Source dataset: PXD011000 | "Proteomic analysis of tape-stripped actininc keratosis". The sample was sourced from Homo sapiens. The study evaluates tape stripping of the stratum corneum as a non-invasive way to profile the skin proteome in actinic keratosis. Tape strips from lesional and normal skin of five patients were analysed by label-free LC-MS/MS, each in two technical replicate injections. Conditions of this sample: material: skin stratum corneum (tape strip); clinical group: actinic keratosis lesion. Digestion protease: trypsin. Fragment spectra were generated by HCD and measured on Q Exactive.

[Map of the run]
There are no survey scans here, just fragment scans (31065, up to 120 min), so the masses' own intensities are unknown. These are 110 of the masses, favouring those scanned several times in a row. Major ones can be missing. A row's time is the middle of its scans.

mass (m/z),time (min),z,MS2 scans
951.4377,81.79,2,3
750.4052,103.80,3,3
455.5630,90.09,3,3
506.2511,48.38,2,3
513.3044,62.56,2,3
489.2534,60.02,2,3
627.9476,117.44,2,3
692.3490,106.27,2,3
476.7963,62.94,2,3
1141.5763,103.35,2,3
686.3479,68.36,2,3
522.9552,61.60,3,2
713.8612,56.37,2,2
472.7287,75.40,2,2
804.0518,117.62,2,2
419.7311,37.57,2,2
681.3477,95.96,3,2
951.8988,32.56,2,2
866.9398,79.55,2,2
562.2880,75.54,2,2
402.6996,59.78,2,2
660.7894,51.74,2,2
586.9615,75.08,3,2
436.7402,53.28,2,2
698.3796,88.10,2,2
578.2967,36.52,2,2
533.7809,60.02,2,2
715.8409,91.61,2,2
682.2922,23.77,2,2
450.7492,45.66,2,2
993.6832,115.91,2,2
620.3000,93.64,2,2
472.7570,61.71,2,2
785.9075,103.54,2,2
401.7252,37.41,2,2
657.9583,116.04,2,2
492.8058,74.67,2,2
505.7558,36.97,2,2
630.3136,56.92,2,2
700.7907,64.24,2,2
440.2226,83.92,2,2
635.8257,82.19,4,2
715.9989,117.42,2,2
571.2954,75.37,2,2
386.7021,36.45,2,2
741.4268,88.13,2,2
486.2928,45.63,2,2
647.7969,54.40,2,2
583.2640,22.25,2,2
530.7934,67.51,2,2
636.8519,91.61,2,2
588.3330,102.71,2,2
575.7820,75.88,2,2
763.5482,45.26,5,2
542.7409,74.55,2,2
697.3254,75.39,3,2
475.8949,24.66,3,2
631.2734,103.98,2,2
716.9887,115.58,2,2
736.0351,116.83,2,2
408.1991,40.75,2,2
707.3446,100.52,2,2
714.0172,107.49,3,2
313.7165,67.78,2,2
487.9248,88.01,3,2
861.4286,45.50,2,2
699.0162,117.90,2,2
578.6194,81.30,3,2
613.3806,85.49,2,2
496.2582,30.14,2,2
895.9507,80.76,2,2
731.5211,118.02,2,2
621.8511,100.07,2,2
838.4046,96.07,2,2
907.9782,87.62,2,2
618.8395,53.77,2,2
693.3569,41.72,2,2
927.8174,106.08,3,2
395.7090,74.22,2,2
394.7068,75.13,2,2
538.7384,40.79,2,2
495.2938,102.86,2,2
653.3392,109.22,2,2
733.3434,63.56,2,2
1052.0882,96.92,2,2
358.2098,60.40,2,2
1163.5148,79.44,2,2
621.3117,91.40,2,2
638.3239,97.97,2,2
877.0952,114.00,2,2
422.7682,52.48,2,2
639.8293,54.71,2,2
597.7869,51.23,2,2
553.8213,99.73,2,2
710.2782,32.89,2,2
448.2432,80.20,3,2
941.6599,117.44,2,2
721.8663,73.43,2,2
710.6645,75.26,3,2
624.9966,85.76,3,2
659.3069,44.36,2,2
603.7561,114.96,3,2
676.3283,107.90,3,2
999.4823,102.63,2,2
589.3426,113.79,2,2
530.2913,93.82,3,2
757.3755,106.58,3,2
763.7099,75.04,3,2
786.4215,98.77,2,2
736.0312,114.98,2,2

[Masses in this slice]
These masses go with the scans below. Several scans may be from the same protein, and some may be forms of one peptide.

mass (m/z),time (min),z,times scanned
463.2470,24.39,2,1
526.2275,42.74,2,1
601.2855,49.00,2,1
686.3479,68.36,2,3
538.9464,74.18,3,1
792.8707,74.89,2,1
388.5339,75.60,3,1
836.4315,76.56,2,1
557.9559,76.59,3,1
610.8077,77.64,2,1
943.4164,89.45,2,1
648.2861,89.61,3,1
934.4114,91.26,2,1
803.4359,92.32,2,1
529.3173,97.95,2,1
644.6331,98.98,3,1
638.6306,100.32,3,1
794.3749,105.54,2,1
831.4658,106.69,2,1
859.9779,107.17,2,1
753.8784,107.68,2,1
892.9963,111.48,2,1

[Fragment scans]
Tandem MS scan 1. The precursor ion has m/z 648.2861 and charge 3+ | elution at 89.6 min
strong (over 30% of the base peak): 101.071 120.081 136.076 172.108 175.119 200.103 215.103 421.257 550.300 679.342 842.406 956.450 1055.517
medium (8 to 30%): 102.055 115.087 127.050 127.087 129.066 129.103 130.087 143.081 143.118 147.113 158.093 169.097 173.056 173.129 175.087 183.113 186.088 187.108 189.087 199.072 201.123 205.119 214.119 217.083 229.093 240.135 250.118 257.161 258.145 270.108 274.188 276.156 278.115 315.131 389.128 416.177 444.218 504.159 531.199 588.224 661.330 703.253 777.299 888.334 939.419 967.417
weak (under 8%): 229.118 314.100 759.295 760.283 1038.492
What it could be:
- (cam)-AADTDGDGQVNYEEFVR (very likely)
Protein: Calmodulin-like protein 3 (CALML3, P27482)
Peak labels:
m/z 101.071: a1+
m/z 102.055: Imm-E
m/z 120.081: Imm-F
m/z 129.066: b1+
m/z 136.076: Imm-Y
m/z 158.093: y1-NH3+
m/z 172.108: a2+
m/z 173.056: int. DG
m/z 175.119: y1+
m/z 186.088: int. GQ
m/z 189.087: int. DT-CO
m/z 199.072: int. DT-H2O
m/z 200.103: b2+
m/z 214.119: int. VN
m/z 217.083: int. DT
m/z 250.118: int. NY-CO
m/z 257.161: y2-NH3+
m/z 274.188: y2+
m/z 278.115: int. NY
m/z 315.131: b3+
m/z 389.128: int. DTDG
m/z 416.177: b4+
m/z 421.257: y3+
m/z 550.300: y4+
m/z 588.224: b6+
m/z 661.330: y5-H2O+
m/z 679.342: y5+
m/z 703.253: b7+
m/z 760.283: b8+
m/z 842.406: y6+
m/z 888.334: b9+
m/z 939.419: y7-NH3+
m/z 956.450: y7+
m/z 1038.492: y8-NH3+
m/z 1055.517: y8+

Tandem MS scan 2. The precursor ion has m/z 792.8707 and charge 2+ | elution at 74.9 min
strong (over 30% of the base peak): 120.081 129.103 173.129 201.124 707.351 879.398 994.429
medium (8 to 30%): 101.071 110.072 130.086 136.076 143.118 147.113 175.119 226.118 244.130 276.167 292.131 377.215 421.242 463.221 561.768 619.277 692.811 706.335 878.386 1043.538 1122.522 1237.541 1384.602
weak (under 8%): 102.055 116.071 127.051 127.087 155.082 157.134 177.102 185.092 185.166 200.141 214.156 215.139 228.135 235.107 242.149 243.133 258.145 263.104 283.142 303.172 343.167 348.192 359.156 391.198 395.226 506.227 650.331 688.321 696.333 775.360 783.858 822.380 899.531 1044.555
What it could be:
- SLFDKDGDGC(cam)ITTR (near certain)
Protein: Calmodulin-like protein 3 (CALML3, P27482)
Peak labels:
m/z 120.081: Imm-F
m/z 173.129: a2+
m/z 175.119: y1+
m/z 201.124: b2+
m/z 215.139: int. IT
m/z 235.107: int. FD-CO
m/z 244.130: int. DK
m/z 263.104: int. FD
m/z 276.167: y2+
m/z 348.192: b3+
m/z 359.156: int. DKD
m/z 377.215: y3+
m/z 391.198: int. FDK
m/z 463.221: b4+
m/z 506.227: int. FDKD
m/z 561.768: y10++
m/z 619.277: y11++
m/z 650.331: y5+
m/z 692.811: y12++
m/z 706.335: b6+
m/z 707.351: y6+
m/z 783.858: precursor-H2O++
m/z 822.380: y7+
m/z 878.386: b8+
m/z 879.398: y8+
m/z 994.429: y9+
m/z 1122.522: y10+
m/z 1237.541: y11+

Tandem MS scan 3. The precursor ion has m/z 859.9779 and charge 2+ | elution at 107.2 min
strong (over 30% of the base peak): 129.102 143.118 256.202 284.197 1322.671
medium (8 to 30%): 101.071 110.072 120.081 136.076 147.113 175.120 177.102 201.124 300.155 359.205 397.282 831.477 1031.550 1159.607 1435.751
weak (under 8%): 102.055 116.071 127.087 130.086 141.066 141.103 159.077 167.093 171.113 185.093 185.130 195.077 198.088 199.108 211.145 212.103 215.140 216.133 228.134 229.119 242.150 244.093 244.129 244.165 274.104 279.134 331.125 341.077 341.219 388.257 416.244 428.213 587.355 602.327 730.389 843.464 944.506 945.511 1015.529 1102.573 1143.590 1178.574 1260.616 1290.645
What it could be:
- (cam)-LLIYAASSLQSGVPSR (very likely)
Protein: Immunoglobulin kappa variable 1-6 (IGKV1-6, A0A0C4DH72) (or a close relative)
Peak labels:
m/z 101.071: Imm-Q
m/z 136.076: Imm-Y
m/z 141.066: int. AS-H2O
m/z 143.118: a1+
m/z 159.077: int. AS
m/z 171.113: b1+
m/z 175.120: y1+
m/z 185.093: int. PS
m/z 201.124: int. SL
m/z 242.150: int. LQ
m/z 244.129: int. SGV
m/z 256.202: a2+
m/z 284.197: b2+
m/z 359.205: y3+
m/z 397.282: b3+
m/z 602.327: y6+
m/z 730.389: y7+
m/z 843.464: y8+
m/z 1159.607: y12+
m/z 1322.671: y13+
m/z 1435.751: y14+

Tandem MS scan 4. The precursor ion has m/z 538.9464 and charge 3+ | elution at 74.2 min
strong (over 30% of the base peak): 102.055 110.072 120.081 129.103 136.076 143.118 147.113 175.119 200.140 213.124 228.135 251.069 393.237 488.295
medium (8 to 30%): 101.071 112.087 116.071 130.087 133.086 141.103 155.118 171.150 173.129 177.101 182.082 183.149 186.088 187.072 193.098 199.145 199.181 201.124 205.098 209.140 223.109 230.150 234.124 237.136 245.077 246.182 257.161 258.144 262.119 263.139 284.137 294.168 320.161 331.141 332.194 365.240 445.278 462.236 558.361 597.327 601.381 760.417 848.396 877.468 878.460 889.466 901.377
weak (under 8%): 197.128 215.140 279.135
What it could be:
- RHVFGESDELIGQK (near certain)
Protein: Triosephosphate isomerase (TPI1, P60174)
Peak labels:
m/z 101.071: Imm-Q
m/z 102.055: Imm-E
m/z 110.072: Imm-H
m/z 112.087: Imm-R-NH3
m/z 120.081: Imm-F
m/z 129.103: y1-H2O+
m/z 130.087: y1-NH3+
m/z 147.113: y1+
m/z 257.161: y2-H2O+
m/z 258.144: y2-NH3+
m/z 294.168: b2+
m/z 332.194: y3+
m/z 365.240: a3+
m/z 393.237: b3+
m/z 445.278: y4+
m/z 558.361: y5+
m/z 597.327: b5+
m/z 889.466: y8+

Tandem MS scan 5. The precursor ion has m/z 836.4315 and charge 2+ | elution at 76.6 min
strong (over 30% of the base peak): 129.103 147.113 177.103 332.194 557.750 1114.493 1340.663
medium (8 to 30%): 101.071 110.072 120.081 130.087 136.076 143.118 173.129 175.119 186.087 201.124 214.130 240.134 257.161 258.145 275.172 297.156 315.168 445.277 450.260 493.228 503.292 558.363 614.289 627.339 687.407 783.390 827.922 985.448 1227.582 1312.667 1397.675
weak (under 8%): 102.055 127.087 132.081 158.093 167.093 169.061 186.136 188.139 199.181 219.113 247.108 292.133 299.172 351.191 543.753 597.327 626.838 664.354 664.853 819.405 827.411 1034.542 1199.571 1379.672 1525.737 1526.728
Against scan 4, the neutral mass is about 57.03 Da heavier. Recurring here: that scan's y1+, y3+, y4+ and y5+. Shifted by that mass: that scan's b2+ to 351.191, b3+ to 450.260.
What it could be:
- (cam)-RHVFGESDELIGQK (likely)
- RH(cam)VFGESDELIGQK (long shot)
Protein: Triosephosphate isomerase (TPI1, P60174)
Peak labels (top candidate):
m/z 101.071: Imm-Q
m/z 102.055: Imm-E
m/z 110.072: Imm-H
m/z 120.081: Imm-F
m/z 129.103: y1-H2O+
m/z 130.087: y1-NH3+
m/z 147.113: y1+
m/z 158.093: int. GQ-CO
m/z 186.087: int. GQ
m/z 186.136: a1+
m/z 214.130: b1+
m/z 257.161: y2-H2O+
m/z 258.145: y2-NH3+
m/z 275.172: y2+
m/z 299.172: int. IGQ
m/z 315.168: y3-NH3+
m/z 332.194: y3+
m/z 351.191: b2+
m/z 445.277: y4+
m/z 450.260: b3+
m/z 493.228: b8++
m/z 557.750: b9++
m/z 558.363: y5+
m/z 597.327: b4+
m/z 614.289: b10++
m/z 687.407: y6+
m/z 783.390: b6+
m/z 827.922: precursor-NH3++
m/z 985.448: b8+
m/z 1114.493: b9+
m/z 1227.582: b10+
m/z 1312.667: a11+
m/z 1340.663: b11+
m/z 1379.672: b12-H2O+
m/z 1397.675: b12+
m/z 1525.737: b13+
m/z 1526.728: b13+ iso1

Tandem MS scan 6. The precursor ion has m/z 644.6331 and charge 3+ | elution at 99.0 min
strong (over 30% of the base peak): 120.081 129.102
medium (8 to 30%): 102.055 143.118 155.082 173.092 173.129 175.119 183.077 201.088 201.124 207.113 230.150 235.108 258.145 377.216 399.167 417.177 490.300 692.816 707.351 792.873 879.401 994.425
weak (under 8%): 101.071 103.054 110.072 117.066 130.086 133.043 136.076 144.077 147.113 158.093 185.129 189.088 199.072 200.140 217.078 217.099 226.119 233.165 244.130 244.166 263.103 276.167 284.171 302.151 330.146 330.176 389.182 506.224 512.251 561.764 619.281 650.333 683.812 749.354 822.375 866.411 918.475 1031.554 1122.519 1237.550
Compared with scan 2, this peptide measures about 347.15 Da heavier. Recurring here: scan 2's y7+, y8+, y9+, y10+, y10++, y11+, y11++ and y12++.
What it could be:
- EAFSLFDKDGDGC(cam)ITTR (near certain)
Protein: Calmodulin-like protein 3 (CALML3, P27482)
Peak labels:
m/z 102.055: a1+
m/z 120.081: Imm-F
m/z 133.043: Imm-C(cam)
m/z 158.093: y1-NH3+
m/z 173.092: a2+
m/z 173.129: int. SL-CO
m/z 175.119: y1+
m/z 183.077: b2-H2O+
m/z 201.088: b2+
m/z 201.124: int. SL
m/z 207.113: int. FS-CO
m/z 217.099: int. FS-H2O
m/z 235.108: int. FS
m/z 244.130: int. DK
m/z 263.103: int. FD
m/z 276.167: y2+
m/z 330.146: b3-H2O+
m/z 377.216: y3+
m/z 417.177: b4-H2O+
m/z 490.300: y4+
m/z 506.224: int. FDKD
m/z 561.764: y10++
m/z 619.281: y11++
m/z 650.333: y5+
m/z 683.812: y12-H2O++
m/z 692.816: y12++
m/z 707.351: y6+
m/z 749.354: y13++
m/z 792.873: y14++
m/z 822.375: y7+
m/z 866.411: y15++
m/z 879.401: y8+
m/z 994.425: y9+
m/z 1122.519: y10+
m/z 1237.550: y11+

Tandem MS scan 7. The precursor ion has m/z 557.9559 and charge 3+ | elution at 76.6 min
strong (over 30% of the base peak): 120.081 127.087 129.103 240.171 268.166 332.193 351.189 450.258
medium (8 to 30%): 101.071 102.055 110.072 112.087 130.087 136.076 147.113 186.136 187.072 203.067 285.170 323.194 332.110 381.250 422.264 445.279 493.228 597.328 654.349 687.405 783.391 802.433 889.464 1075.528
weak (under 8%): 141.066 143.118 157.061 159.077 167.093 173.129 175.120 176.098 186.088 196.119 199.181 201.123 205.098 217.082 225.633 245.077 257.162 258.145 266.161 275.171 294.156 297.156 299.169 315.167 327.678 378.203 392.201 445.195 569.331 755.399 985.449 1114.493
Relative to scan 4, this peptide measures about 57.03 Da heavier. Recurring here: that scan's y1+, y3+, y4+ and y8+. Moved by the same mass: scan 4's b2+ to 351.189, b3+ to 450.258, b5+ to 654.349.
What it could be:
- (cam)-RHVFGESDELIGQK (likely)
- RH(cam)VFGESDELIGQK (long shot)
Protein: Triosephosphate isomerase (TPI1, P60174), if the peptide is right
Peak labels (top candidate):
m/z 101.071: Imm-Q
m/z 102.055: Imm-E
m/z 110.072: Imm-H
m/z 112.087: Imm-R-NH3
m/z 120.081: Imm-F
m/z 129.103: y1-H2O+
m/z 130.087: y1-NH3+
m/z 147.113: y1+
m/z 159.077: int. GE-CO
m/z 167.093: b2-H2O++
m/z 176.098: b2++
m/z 186.088: int. GQ
m/z 186.136: a1+
m/z 187.072: int. GE
m/z 203.067: int. SD
m/z 205.098: int. FG
m/z 217.082: int. ES
m/z 225.633: b3++
m/z 245.077: int. DE
m/z 257.162: y2-H2O+
m/z 258.145: y2-NH3+
m/z 275.171: y2+
m/z 299.169: b4++
m/z 315.167: y3-NH3+
m/z 323.194: a2+
m/z 327.678: b5++
m/z 332.110: int. ESD
m/z 332.193: y3+
m/z 351.189: b2+
m/z 392.201: b6++
m/z 422.264: a3+
m/z 445.195: int. SDEL
m/z 445.279: y4+
m/z 450.258: b3+
m/z 493.228: b8++
m/z 569.331: a4+
m/z 597.328: b4+
m/z 654.349: b5+
m/z 687.405: y6+
m/z 755.399: a6+
m/z 783.391: b6+
m/z 802.433: y7+
m/z 889.464: y8+
m/z 985.449: b8+
m/z 1075.528: y10+
m/z 1114.493: b9+

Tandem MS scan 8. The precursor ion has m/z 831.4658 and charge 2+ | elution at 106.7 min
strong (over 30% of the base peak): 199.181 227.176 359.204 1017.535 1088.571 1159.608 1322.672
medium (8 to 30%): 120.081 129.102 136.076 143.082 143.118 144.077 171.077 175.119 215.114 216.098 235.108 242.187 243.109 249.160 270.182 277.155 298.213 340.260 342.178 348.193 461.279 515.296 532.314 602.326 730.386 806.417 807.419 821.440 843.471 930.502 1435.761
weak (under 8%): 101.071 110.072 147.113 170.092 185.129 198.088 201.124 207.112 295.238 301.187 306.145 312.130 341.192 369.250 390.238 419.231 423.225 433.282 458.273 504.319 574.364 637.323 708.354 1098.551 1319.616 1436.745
Compared with scan 3, the neutral mass is about 57.02 Da lighter. Shared peaks include that scan's y1+, y3+, y6+, y7+, y8+, y12+, y13+ and y14+. Shifted by that mass: scan 3's b2+ to 227.176, b3+ to 340.260.
What it could be:
- LLIYAASSLQSGVPSR (near certain)
Protein: Immunoglobulin kappa variable 1-6 (IGKV1-6, A0A0C4DH72) (or a close relative)
Peak labels:
m/z 101.071: Imm-Q
m/z 136.076: Imm-Y
m/z 143.082: int. AA
m/z 175.119: y1+
m/z 198.088: int. QS-H2O
m/z 199.181: a2+
m/z 201.124: int. SL
m/z 207.112: int. YA-CO
m/z 216.098: int. QS
m/z 227.176: b2+
m/z 235.108: int. YA
m/z 249.160: int. IY-CO
m/z 277.155: int. IY
m/z 306.145: int. YAA
m/z 340.260: b3+
m/z 341.192: y3-H2O+
m/z 342.178: y3-NH3+
m/z 348.193: int. IYA
m/z 359.204: y3+
m/z 390.238: int. LIY
m/z 419.231: int. IYAA
m/z 458.273: y4+
m/z 461.279: int. LIYA
m/z 515.296: y5+
m/z 574.364: b5+
m/z 602.326: y6+
m/z 730.386: y7+
m/z 843.471: y8+
m/z 930.502: y9+
m/z 1017.535: y10+
m/z 1088.571: y11+
m/z 1159.608: y12+
m/z 1322.672: y13+
m/z 1435.761: y14+

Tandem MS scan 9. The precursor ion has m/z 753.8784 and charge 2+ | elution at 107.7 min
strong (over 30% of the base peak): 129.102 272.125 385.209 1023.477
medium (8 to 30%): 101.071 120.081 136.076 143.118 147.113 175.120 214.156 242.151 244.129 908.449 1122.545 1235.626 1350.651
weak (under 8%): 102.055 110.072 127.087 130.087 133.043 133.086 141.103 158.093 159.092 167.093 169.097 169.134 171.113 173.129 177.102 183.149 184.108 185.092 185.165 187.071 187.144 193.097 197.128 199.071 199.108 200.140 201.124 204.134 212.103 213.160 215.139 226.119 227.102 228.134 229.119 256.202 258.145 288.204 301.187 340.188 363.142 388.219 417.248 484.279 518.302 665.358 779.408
What it could be:
- (cam)-VDLVDENFTELR (very likely)
Protein: Ubiquitin-conjugating enzyme E2 K (UBE2K, P61086)
Peak labels:
m/z 102.055: Imm-E
m/z 120.081: Imm-F
m/z 129.102: a1+
m/z 158.093: y1-NH3+
m/z 175.120: y1+
m/z 185.165: int. LV-CO
m/z 201.124: int. DL-CO
m/z 213.160: int. LV
m/z 229.119: int. DL
m/z 244.129: a2+
m/z 272.125: b2+
m/z 288.204: y2+
m/z 385.209: b3+
m/z 417.248: y3+
m/z 484.279: b4+
m/z 665.358: y5+
m/z 779.408: y6+
m/z 908.449: y7+
m/z 1023.477: y8+
m/z 1122.545: y9+
m/z 1235.626: y10+
m/z 1350.651: y11+

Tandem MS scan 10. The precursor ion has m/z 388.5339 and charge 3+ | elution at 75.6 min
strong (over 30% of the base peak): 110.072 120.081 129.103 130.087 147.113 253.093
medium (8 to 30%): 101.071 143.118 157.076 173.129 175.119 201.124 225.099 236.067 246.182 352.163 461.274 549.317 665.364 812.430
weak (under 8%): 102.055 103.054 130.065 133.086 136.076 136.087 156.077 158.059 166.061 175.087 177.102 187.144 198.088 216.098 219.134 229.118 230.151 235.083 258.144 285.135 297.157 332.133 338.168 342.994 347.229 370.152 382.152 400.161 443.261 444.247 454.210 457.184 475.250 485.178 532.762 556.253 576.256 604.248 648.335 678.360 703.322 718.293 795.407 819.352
What it could be:
- VDHFGFNTVK (near certain)
Protein: Lysosomal Pro-X carboxypeptidase (PRCP, P42785)
Peak labels:
m/z 110.072: Imm-H
m/z 120.081: Imm-F
m/z 129.103: y1-H2O+
m/z 130.087: y1-NH3+
m/z 147.113: y1+
m/z 173.129: int. TV-CO
m/z 198.088: int. NT-H2O
m/z 201.124: int. TV
m/z 216.098: int. NT
m/z 225.099: int. DH-CO
m/z 246.182: y2+
m/z 253.093: int. DH
m/z 285.135: int. HF
m/z 347.229: y3+
m/z 352.163: b3+
m/z 400.161: int. DHF
m/z 443.261: y4-H2O+
m/z 444.247: y4-NH3+
m/z 457.184: int. DHFG
m/z 461.274: y4+
m/z 475.250: y8++
m/z 532.762: y9++
m/z 556.253: b5+
m/z 648.335: y6-NH3+
m/z 665.364: y6+
m/z 703.322: b6+
m/z 795.407: y7-NH3+
m/z 812.430: y7+

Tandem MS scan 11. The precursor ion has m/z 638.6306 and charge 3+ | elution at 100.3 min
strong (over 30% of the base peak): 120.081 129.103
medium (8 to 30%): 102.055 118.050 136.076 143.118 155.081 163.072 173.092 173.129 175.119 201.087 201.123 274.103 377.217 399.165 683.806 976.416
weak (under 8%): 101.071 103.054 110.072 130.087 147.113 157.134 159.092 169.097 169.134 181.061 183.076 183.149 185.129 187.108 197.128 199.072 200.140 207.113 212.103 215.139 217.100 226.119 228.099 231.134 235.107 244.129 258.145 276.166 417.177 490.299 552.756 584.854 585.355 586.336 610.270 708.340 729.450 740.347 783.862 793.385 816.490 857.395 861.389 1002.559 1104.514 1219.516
Compared with scan 6, the neutral mass is about 18.01 Da lighter. The peaks in common include that scan's b2+, y1+, y2+, y3+ and y4+. Moved by the same mass, divided by the ion's charge: that scan's y8+ to 861.389, y9+ to 976.416, y10+ to 1104.514, y10++ to 552.756, y11+ to 1219.516.
What it could be:
- EAFSLFDKDGD(-h2o)GC(cam)ITTR (likely)
- EAFSLFDKD(-h2o)GDGC(cam)ITTR (long shot)
Protein: Calmodulin-like protein 3 (CALML3, P27482)
Peak labels (top candidate):
m/z 102.055: a1+
m/z 120.081: Imm-F
m/z 173.092: a2+
m/z 173.129: int. SL-CO
m/z 175.119: y1+
m/z 183.076: b2-H2O+
m/z 197.128: int. IT-H2O
m/z 201.087: b2+
m/z 201.123: int. SL
m/z 207.113: int. FS-CO
m/z 215.139: int. IT
m/z 235.107: int. FS
m/z 244.129: int. DK
m/z 276.166: y2+
m/z 377.217: y3+
m/z 417.177: b4-H2O+
m/z 490.299: y4+
m/z 552.756: y10++
m/z 610.270: y11++
m/z 683.806: y12++
m/z 740.347: y13++
m/z 783.862: y14++
m/z 857.395: y15++
m/z 861.389: y8+
m/z 976.416: y9+
m/z 1104.514: y10+
m/z 1219.516: y11+

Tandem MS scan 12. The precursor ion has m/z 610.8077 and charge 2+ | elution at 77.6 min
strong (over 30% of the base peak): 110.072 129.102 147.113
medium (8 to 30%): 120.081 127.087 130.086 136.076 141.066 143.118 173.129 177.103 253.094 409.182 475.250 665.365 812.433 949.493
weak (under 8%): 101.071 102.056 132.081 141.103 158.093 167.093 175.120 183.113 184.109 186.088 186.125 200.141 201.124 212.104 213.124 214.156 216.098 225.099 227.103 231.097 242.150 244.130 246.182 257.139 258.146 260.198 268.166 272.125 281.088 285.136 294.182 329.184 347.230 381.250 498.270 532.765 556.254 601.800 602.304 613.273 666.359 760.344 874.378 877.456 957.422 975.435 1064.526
Compared with scan 10, this peptide measures about 57.02 Da heavier. Shared peaks include scan 10's y1+, y2+, y3+, y6+, y7+, y8++ and y9++. Shifted by that mass: that scan's b3+ to 409.182, b5+ to 613.273, b6+ to 760.344.
What it could be:
- (cam)-VDHFGFNTVK (very likely)
Protein: Lysosomal Pro-X carboxypeptidase (PRCP, P42785)
Peak labels:
m/z 110.072: Imm-H
m/z 120.081: Imm-F
m/z 129.102: a1+
m/z 130.086: y1-NH3+
m/z 147.113: y1+
m/z 173.129: int. TV-CO
m/z 183.113: int. TV-H2O
m/z 201.124: int. TV
m/z 216.098: int. NT
m/z 225.099: int. DH-CO
m/z 244.130: a2+
m/z 246.182: y2+
m/z 253.094: int. DH
m/z 257.139: int. HF-CO
m/z 272.125: b2+
m/z 285.136: int. HF
m/z 347.230: y3+
m/z 409.182: b3+
m/z 475.250: y8++
m/z 532.765: y9++
m/z 556.254: b4+
m/z 601.800: precursor-H2O++
m/z 602.304: precursor-H2O++ iso1
m/z 613.273: b5+
m/z 665.365: y6+
m/z 760.344: b6+
m/z 812.433: y7+
m/z 874.378: b7+
m/z 949.493: y8+
m/z 957.422: b8-H2O+
m/z 975.435: b8+
m/z 1064.526: y9+

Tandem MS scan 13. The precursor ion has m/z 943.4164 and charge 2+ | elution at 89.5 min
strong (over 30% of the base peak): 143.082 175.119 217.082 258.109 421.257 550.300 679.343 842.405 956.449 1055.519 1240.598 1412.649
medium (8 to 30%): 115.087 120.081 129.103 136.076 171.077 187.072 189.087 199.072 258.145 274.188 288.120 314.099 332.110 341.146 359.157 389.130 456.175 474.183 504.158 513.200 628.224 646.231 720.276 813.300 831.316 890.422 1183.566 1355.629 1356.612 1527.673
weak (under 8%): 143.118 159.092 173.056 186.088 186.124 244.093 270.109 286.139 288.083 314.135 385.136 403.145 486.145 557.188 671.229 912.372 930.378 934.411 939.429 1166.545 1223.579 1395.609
Against scan 1, this peptide measures about 57.02 Da lighter. Recurring here: scan 1's y1+, y2+, y3+, y4+, y5+, y6+, y7+ and y8+. Moved by the same mass: that scan's b2+ to 143.082, b3+ to 258.109, b4+ to 359.157, b7+ to 646.231, b9+ to 831.316.
What it could be:
- AADTDGDGQVNYEEFVR (near certain)
Protein: Calmodulin-like protein 3 (CALML3, P27482)
Peak labels:
m/z 115.087: a2+
m/z 120.081: Imm-F
m/z 136.076: Imm-Y
m/z 143.082: b2+
m/z 173.056: int. DG
m/z 175.119: y1+
m/z 186.088: int. GQ
m/z 187.072: int. AD
m/z 189.087: int. DT-CO
m/z 199.072: int. DT-H2O
m/z 217.082: int. DT
m/z 258.109: b3+
m/z 270.109: int. ADT-H2O
m/z 274.188: y2+
m/z 288.083: int. DGD
m/z 288.120: int. ADT
m/z 314.099: int. DTD-H2O
m/z 332.110: int. DTD
m/z 341.146: b4-H2O+
m/z 359.157: b4+
m/z 389.130: int. DTDG
m/z 403.145: int. ADTD
m/z 421.257: y3+
m/z 456.175: b5-H2O+
m/z 474.183: b5+
m/z 513.200: b6-H2O+
m/z 550.300: y4+
m/z 628.224: b7-H2O+
m/z 646.231: b7+
m/z 679.343: y5+
m/z 813.300: b9-H2O+
m/z 831.316: b9+
m/z 842.405: y6+
m/z 912.372: b10-H2O+
m/z 930.378: b10+
m/z 934.411: precursor-H2O++
m/z 939.429: y7-NH3+
m/z 956.449: y7+
m/z 1055.519: y8+
m/z 1166.545: y9-NH3+
m/z 1183.566: y9+
m/z 1223.579: y10-NH3+
m/z 1240.598: y10+
m/z 1355.629: y11+
m/z 1395.609: y12-NH3+
m/z 1412.649: y12+
m/z 1527.673: y13+

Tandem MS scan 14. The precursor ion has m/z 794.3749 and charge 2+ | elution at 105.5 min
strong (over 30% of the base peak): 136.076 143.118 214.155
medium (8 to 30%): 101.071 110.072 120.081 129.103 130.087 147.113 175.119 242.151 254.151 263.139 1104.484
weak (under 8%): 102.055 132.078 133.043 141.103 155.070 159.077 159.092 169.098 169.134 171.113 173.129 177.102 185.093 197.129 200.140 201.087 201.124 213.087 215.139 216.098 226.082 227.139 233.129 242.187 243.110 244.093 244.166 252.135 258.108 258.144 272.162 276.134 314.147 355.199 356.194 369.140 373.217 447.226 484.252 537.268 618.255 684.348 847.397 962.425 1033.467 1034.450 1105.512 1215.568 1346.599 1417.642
What it could be:
- (cam)-LANQAADYFGDAFK (very likely)
Protein: Programmed cell death 6-interacting protein (PDCD6IP, Q8WUM4)
Peak labels:
m/z 101.071: Imm-Q
m/z 120.081: Imm-F
m/z 129.103: y1-H2O+
m/z 130.087: y1-NH3+
m/z 136.076: Imm-Y
m/z 143.118: a1+
m/z 147.113: y1+
m/z 171.113: b1+
m/z 214.155: a2+
m/z 242.151: b2+
m/z 243.110: int. NQ
m/z 244.093: int. GDA
m/z 258.108: int. AAD
m/z 314.147: int. ANQ
m/z 356.194: b3+
m/z 484.252: b4+
m/z 537.268: y5+
m/z 847.397: y7+
m/z 962.425: y8+
m/z 1033.467: y9+
m/z 1034.450: b9-NH3+
m/z 1346.599: y12+
m/z 1417.642: y13+

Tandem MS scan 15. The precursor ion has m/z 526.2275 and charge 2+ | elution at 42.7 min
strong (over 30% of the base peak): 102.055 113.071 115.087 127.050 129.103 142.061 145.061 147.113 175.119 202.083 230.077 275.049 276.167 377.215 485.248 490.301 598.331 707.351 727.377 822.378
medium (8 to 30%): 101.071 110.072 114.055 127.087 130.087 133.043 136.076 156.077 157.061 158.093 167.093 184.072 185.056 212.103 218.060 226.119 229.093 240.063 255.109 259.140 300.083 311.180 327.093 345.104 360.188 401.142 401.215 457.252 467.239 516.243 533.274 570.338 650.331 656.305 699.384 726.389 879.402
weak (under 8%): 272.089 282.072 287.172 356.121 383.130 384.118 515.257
Relative to scan 2, the neutral mass is about 533.29 Da lighter. The peaks in common include that scan's y1+, y2+, y3+, y5+, y6+, y7+ and y8+. Shifted by that mass: that scan's b8+ to 345.104 (b3+ here).
What it could be:
- (cam)-DGDGC(cam)ITTR (very likely)
Protein: Calmodulin-like protein 3 (CALML3, P27482)
Peak labels:
m/z 133.043: Imm-C(cam)
m/z 145.061: a1+
m/z 158.093: y1-NH3+
m/z 175.119: y1+
m/z 202.083: a2+
m/z 230.077: b2+
m/z 259.140: y2-NH3+
m/z 276.167: y2+
m/z 327.093: b3-H2O+
m/z 345.104: b3+
m/z 360.188: y3-NH3+
m/z 377.215: y3+
m/z 384.118: b4-H2O+
m/z 490.301: y4+
m/z 650.331: y5+
m/z 707.351: y6+
m/z 822.378: y7+
m/z 879.402: y8+

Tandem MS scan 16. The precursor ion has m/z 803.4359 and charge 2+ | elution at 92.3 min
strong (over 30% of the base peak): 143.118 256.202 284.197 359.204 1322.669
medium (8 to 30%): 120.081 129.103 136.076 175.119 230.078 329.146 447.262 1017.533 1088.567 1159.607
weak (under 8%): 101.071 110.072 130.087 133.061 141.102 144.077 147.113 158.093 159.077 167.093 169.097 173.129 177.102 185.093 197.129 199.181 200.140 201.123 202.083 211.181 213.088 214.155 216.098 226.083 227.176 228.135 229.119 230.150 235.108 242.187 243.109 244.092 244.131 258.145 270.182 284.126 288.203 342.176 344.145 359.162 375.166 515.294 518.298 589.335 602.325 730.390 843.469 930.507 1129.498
Compared with scan 8, this peptide measures about 56.06 Da lighter. The peaks in common include scan 8's y6+, y7+, y8+, y9+, y10+, y11+, y12+ and y13+. Moved by the same mass: that scan's b3+ to 284.197 (b2+ here), b5+ to 518.298 (b4+ here).
What it could be:
- (cam)-LIYAASSLQSGVPSR (likely)
Protein: Immunoglobulin kappa variable 1-6 (IGKV1-6, A0A0C4DH72) (or a close relative), if the peptide is right
Peak labels:
m/z 101.071: Imm-Q
m/z 136.076: Imm-Y
m/z 143.118: a1+
m/z 158.093: y1-NH3+
m/z 159.077: int. AS
m/z 173.129: int. SL-CO
m/z 175.119: y1+
m/z 185.093: int. PS
m/z 197.129: int. VP
m/z 201.123: int. SL
m/z 216.098: int. QS
m/z 235.108: int. YA
m/z 244.131: int. SGV
m/z 256.202: a2+
m/z 284.197: b2+
m/z 342.176: y3-NH3+
m/z 359.204: y3+
m/z 447.262: b3+
m/z 515.294: y5+
m/z 518.298: b4+
m/z 589.335: b5+
m/z 602.325: y6+
m/z 730.390: y7+
m/z 843.469: y8+
m/z 930.507: y9+
m/z 1017.533: y10+
m/z 1088.567: y11+
m/z 1159.607: y12+
m/z 1322.669: y13+

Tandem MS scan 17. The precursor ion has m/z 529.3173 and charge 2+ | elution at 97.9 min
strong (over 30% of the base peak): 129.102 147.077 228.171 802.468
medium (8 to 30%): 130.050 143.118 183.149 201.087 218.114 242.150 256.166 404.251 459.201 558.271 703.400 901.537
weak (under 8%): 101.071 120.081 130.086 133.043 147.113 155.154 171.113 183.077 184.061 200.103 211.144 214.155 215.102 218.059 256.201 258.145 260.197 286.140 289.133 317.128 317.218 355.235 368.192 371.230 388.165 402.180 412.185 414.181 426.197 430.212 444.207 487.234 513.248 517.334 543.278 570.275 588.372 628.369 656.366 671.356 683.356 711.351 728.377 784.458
What it could be:
- (cam)-VVVDALSGLK (very likely)
Protein: Creatine kinase U-type, mitochondrial (CKMT1A, P12532)
Peak labels:
m/z 129.102: a1+
m/z 130.086: y1-NH3+
m/z 143.118: int. GL-CO
m/z 147.113: y1+
m/z 171.113: int. GL
m/z 215.102: int. VD
m/z 228.171: a2+
m/z 256.166: b2+
m/z 258.145: int. LSG
m/z 260.197: y2+
m/z 286.140: int. VDA
m/z 317.218: y3+
m/z 355.235: b3+
m/z 371.230: int. LSGL
m/z 404.251: y4+
m/z 517.334: y5+
m/z 588.372: y6+
m/z 703.400: y7+
m/z 784.458: y8-H2O+
m/z 802.468: y8+
m/z 901.537: y9+

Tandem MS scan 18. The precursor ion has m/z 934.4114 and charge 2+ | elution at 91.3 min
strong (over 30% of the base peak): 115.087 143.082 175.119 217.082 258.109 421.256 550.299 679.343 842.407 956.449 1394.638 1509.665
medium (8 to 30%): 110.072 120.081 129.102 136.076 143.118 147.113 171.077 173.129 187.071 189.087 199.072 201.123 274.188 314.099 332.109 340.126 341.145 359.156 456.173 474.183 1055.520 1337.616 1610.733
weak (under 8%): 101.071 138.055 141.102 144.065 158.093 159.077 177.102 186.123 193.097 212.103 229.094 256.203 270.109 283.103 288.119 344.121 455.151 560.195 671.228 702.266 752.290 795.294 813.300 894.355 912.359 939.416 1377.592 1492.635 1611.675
Against scan 13, the neutral mass is about 18.01 Da lighter. Shared peaks include scan 13's y1+, y2+, y3+, y4+, y5+, y6+, y7+ and y8+. Moved by the same mass: that scan's b9+ to 813.300, y11+ to 1337.616, y12+ to 1394.638, y13+ to 1509.665.
What it could be:
- AADTDGD(-h2o)GQVNYEEFVR (very likely)
Protein: Calmodulin-like protein 3 (CALML3, P27482)
Peak labels:
m/z 101.071: Imm-Q
m/z 115.087: a2+
m/z 120.081: Imm-F
m/z 136.076: Imm-Y
m/z 143.082: b2+
m/z 158.093: y1-NH3+
m/z 159.077: int. AD-CO
m/z 175.119: y1+
m/z 187.071: int. AD
m/z 189.087: int. DT-CO
m/z 199.072: int. DT-H2O
m/z 217.082: int. DT
m/z 258.109: b3+
m/z 270.109: int. ADT-H2O
m/z 274.188: y2+
m/z 283.103: int. D(-h2o)GQ
m/z 288.119: int. ADT
m/z 314.099: int. DTD-H2O
m/z 332.109: int. DTD
m/z 340.126: int. GD(-h2o)GQ
m/z 341.145: b4-H2O+
m/z 359.156: b4+
m/z 421.256: y3+
m/z 456.173: b5-H2O+
m/z 474.183: b5+
m/z 550.299: y4+
m/z 679.343: y5+
m/z 795.294: b9-H2O+
m/z 813.300: b9+
m/z 842.407: y6+
m/z 894.355: b10-H2O+
m/z 939.416: y7-NH3+
m/z 956.449: y7+
m/z 1055.520: y8+
m/z 1337.616: y11+
m/z 1394.638: y12+
m/z 1492.635: y13-NH3+
m/z 1509.665: y13+

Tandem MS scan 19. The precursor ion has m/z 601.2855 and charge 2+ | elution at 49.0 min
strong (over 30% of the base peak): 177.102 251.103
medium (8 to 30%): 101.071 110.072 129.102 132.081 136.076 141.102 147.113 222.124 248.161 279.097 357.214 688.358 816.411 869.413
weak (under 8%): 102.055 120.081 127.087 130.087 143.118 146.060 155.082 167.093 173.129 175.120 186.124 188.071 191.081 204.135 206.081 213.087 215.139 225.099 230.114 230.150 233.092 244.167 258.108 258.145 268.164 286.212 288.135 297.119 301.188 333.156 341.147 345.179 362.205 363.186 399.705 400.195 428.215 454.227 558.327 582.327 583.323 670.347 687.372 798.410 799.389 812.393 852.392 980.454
What it could be:
- (cam)-FQGPDNGQGPK (likely)
Protein: Thioredoxin-like protein 1 (TXNL1, O43396), if the peptide is right
Peak labels:
m/z 101.071: Imm-Q
m/z 120.081: Imm-F
m/z 129.102: y1-H2O+
m/z 130.087: y1-NH3+
m/z 147.113: y1+
m/z 177.102: a1+
m/z 244.167: y2+
m/z 301.188: y3+
m/z 333.156: b2+
m/z 812.393: y8+
m/z 852.392: y9-NH3+
m/z 869.413: y9+
m/z 980.454: y10-NH3+

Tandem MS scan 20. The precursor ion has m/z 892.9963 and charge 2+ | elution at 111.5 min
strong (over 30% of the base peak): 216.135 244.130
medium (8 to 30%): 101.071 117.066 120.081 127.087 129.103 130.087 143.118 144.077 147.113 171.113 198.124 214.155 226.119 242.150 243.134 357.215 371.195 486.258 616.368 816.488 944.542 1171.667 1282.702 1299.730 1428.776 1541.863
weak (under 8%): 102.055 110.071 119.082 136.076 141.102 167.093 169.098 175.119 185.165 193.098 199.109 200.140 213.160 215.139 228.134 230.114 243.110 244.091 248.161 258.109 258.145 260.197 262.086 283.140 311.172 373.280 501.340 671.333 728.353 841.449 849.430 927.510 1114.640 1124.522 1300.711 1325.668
What it could be:
- (cam)-SVIEQGGIQTVDQLIK (likely)
Protein: Programmed cell death 6-interacting protein (PDCD6IP, Q8WUM4), if the peptide is right
Peak labels:
m/z 101.071: Imm-Q
m/z 102.055: Imm-E
m/z 117.066: a1+
m/z 129.103: y1-H2O+
m/z 130.087: y1-NH3+
m/z 143.118: int. GI-CO
m/z 147.113: y1+
m/z 171.113: int. GI
m/z 185.165: int. VI-CO
m/z 213.160: int. VI
m/z 214.155: int. IQ-CO
m/z 215.139: int. IE-CO
m/z 216.135: a2+
m/z 226.119: b2-H2O+
m/z 228.134: int. GGI
m/z 230.114: int. QT
m/z 242.150: int. IQ
m/z 243.110: int. QGG
m/z 243.134: int. IE
m/z 244.091: int. DQ
m/z 244.130: b2+
m/z 258.109: int. EQ
m/z 260.197: y2+
m/z 357.215: b3+
m/z 371.195: int. IEQ
m/z 373.280: y3+
m/z 486.258: b4+
m/z 501.340: y4+
m/z 616.368: y5+
m/z 671.333: b6+
m/z 728.353: b7+
m/z 816.488: y7+
m/z 841.449: b8+
m/z 927.510: y8-NH3+
m/z 944.542: y8+
m/z 1114.640: y10+
m/z 1171.667: y11+
m/z 1282.702: y12-NH3+
m/z 1299.730: y12+
m/z 1428.776: y13+
m/z 1541.863: y14+

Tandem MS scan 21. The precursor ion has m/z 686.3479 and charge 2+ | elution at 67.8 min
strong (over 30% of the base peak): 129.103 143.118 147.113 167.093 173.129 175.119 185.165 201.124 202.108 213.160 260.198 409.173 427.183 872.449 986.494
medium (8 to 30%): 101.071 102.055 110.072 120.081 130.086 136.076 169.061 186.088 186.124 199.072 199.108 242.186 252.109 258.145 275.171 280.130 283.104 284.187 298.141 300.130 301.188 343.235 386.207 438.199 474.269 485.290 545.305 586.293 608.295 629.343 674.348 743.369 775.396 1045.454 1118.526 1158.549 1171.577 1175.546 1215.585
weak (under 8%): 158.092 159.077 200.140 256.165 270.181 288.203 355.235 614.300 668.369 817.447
What it could be:
- SLGQNPTEAE(cam)LR (very likely)
Protein: Calmodulin-like protein 3 (CALML3, P27482)
Peak labels:
m/z 101.071: Imm-Q
m/z 102.055: Imm-E
m/z 158.092: y1-NH3+
m/z 173.129: a2+
m/z 175.119: y1+
m/z 201.124: b2+
m/z 258.145: b3+
m/z 288.203: y2+
m/z 300.130: int. GQN
m/z 386.207: b4+
m/z 474.269: y3+
m/z 545.305: y4+
m/z 586.293: y10++
m/z 674.348: y5+
m/z 775.396: y6+
m/z 872.449: y7+
m/z 986.494: y8+
m/z 1171.577: y10+

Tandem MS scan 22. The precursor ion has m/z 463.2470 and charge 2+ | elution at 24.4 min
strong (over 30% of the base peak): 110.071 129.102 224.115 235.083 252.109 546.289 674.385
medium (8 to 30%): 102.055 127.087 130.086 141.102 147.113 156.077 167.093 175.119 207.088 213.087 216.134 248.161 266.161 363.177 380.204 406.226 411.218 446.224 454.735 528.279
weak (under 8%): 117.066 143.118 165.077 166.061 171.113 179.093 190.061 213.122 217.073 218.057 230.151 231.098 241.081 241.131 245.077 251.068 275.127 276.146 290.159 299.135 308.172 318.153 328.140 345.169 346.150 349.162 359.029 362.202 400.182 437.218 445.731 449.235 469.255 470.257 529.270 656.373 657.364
What it could be:
- (cam)-GHEELRK (long shot)
- NHGKLDNK (long shot)
- GH(cam)EELRK (long shot)
Protein: Nesprin-1 (SYNE1, Q8NF91), if the peptide is right
Peak labels (top candidate):
m/z 102.055: Imm-E
m/z 110.071: Imm-H
m/z 129.102: y1-H2O+
m/z 130.086: y1-NH3+
m/z 147.113: y1+
m/z 224.115: a2+
m/z 252.109: b2+
m/z 406.226: y6++
m/z 454.735: precursor-NH3++
m/z 528.279: int. EELR
m/z 656.373: y5-H2O+
m/z 657.364: y5-NH3+
m/z 674.385: y5+

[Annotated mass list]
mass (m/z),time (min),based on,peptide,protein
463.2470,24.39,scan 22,(cam)-GHEELRK (only a guess),"SYNE1, if the peptide is right"
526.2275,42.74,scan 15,(cam)-DGDGC(cam)ITTR,CALML3
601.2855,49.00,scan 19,(cam)-FQGPDNGQGPK (uncertain),"TXNL1, if the peptide is right"
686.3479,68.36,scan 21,SLGQNPTEAE(cam)LR,CALML3
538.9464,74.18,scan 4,RHVFGESDELIGQK,TPI1
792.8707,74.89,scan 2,SLFDKDGDGC(cam)ITTR,CALML3
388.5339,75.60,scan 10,VDHFGFNTVK,PRCP
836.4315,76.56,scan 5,(cam)-RHVFGESDELIGQK (site uncertain),TPI1
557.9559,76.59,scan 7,(cam)-RHVFGESDELIGQK (uncertain),"TPI1, if the peptide is right"
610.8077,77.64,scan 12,(cam)-VDHFGFNTVK,PRCP
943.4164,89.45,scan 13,AADTDGDGQVNYEEFVR,CALML3
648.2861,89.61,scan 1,(cam)-AADTDGDGQVNYEEFVR,CALML3
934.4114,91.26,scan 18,AADTDGD(-h2o)GQVNYEEFVR,CALML3
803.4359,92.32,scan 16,(cam)-LIYAASSLQSGVPSR (uncertain),"IGKV1-6 (or a close relative), if the peptide is right"
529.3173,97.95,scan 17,(cam)-VVVDALSGLK,CKMT1A
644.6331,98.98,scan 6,EAFSLFDKDGDGC(cam)ITTR,CALML3
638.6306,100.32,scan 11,EAFSLFDKDGD(-h2o)GC(cam)ITTR (site uncertain),CALML3
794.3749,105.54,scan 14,(cam)-LANQAADYFGDAFK,PDCD6IP
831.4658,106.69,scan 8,LLIYAASSLQSGVPSR,IGKV1-6 (or a close relative)
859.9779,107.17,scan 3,(cam)-LLIYAASSLQSGVPSR,IGKV1-6 (or a close relative)
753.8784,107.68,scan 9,(cam)-VDLVDENFTELR,UBE2K
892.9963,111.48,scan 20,(cam)-SVIEQGGIQTVDQLIK (uncertain),"PDCD6IP, if the peptide is right"

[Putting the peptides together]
- Scans 1, 2, 6, 11, 13, 15, 18 and 21: 5 peptides of Calmodulin-like protein 3 (CALML3, P27482). These scans cover residues 15-31, 39-50 and 128-144 of its 149 residues.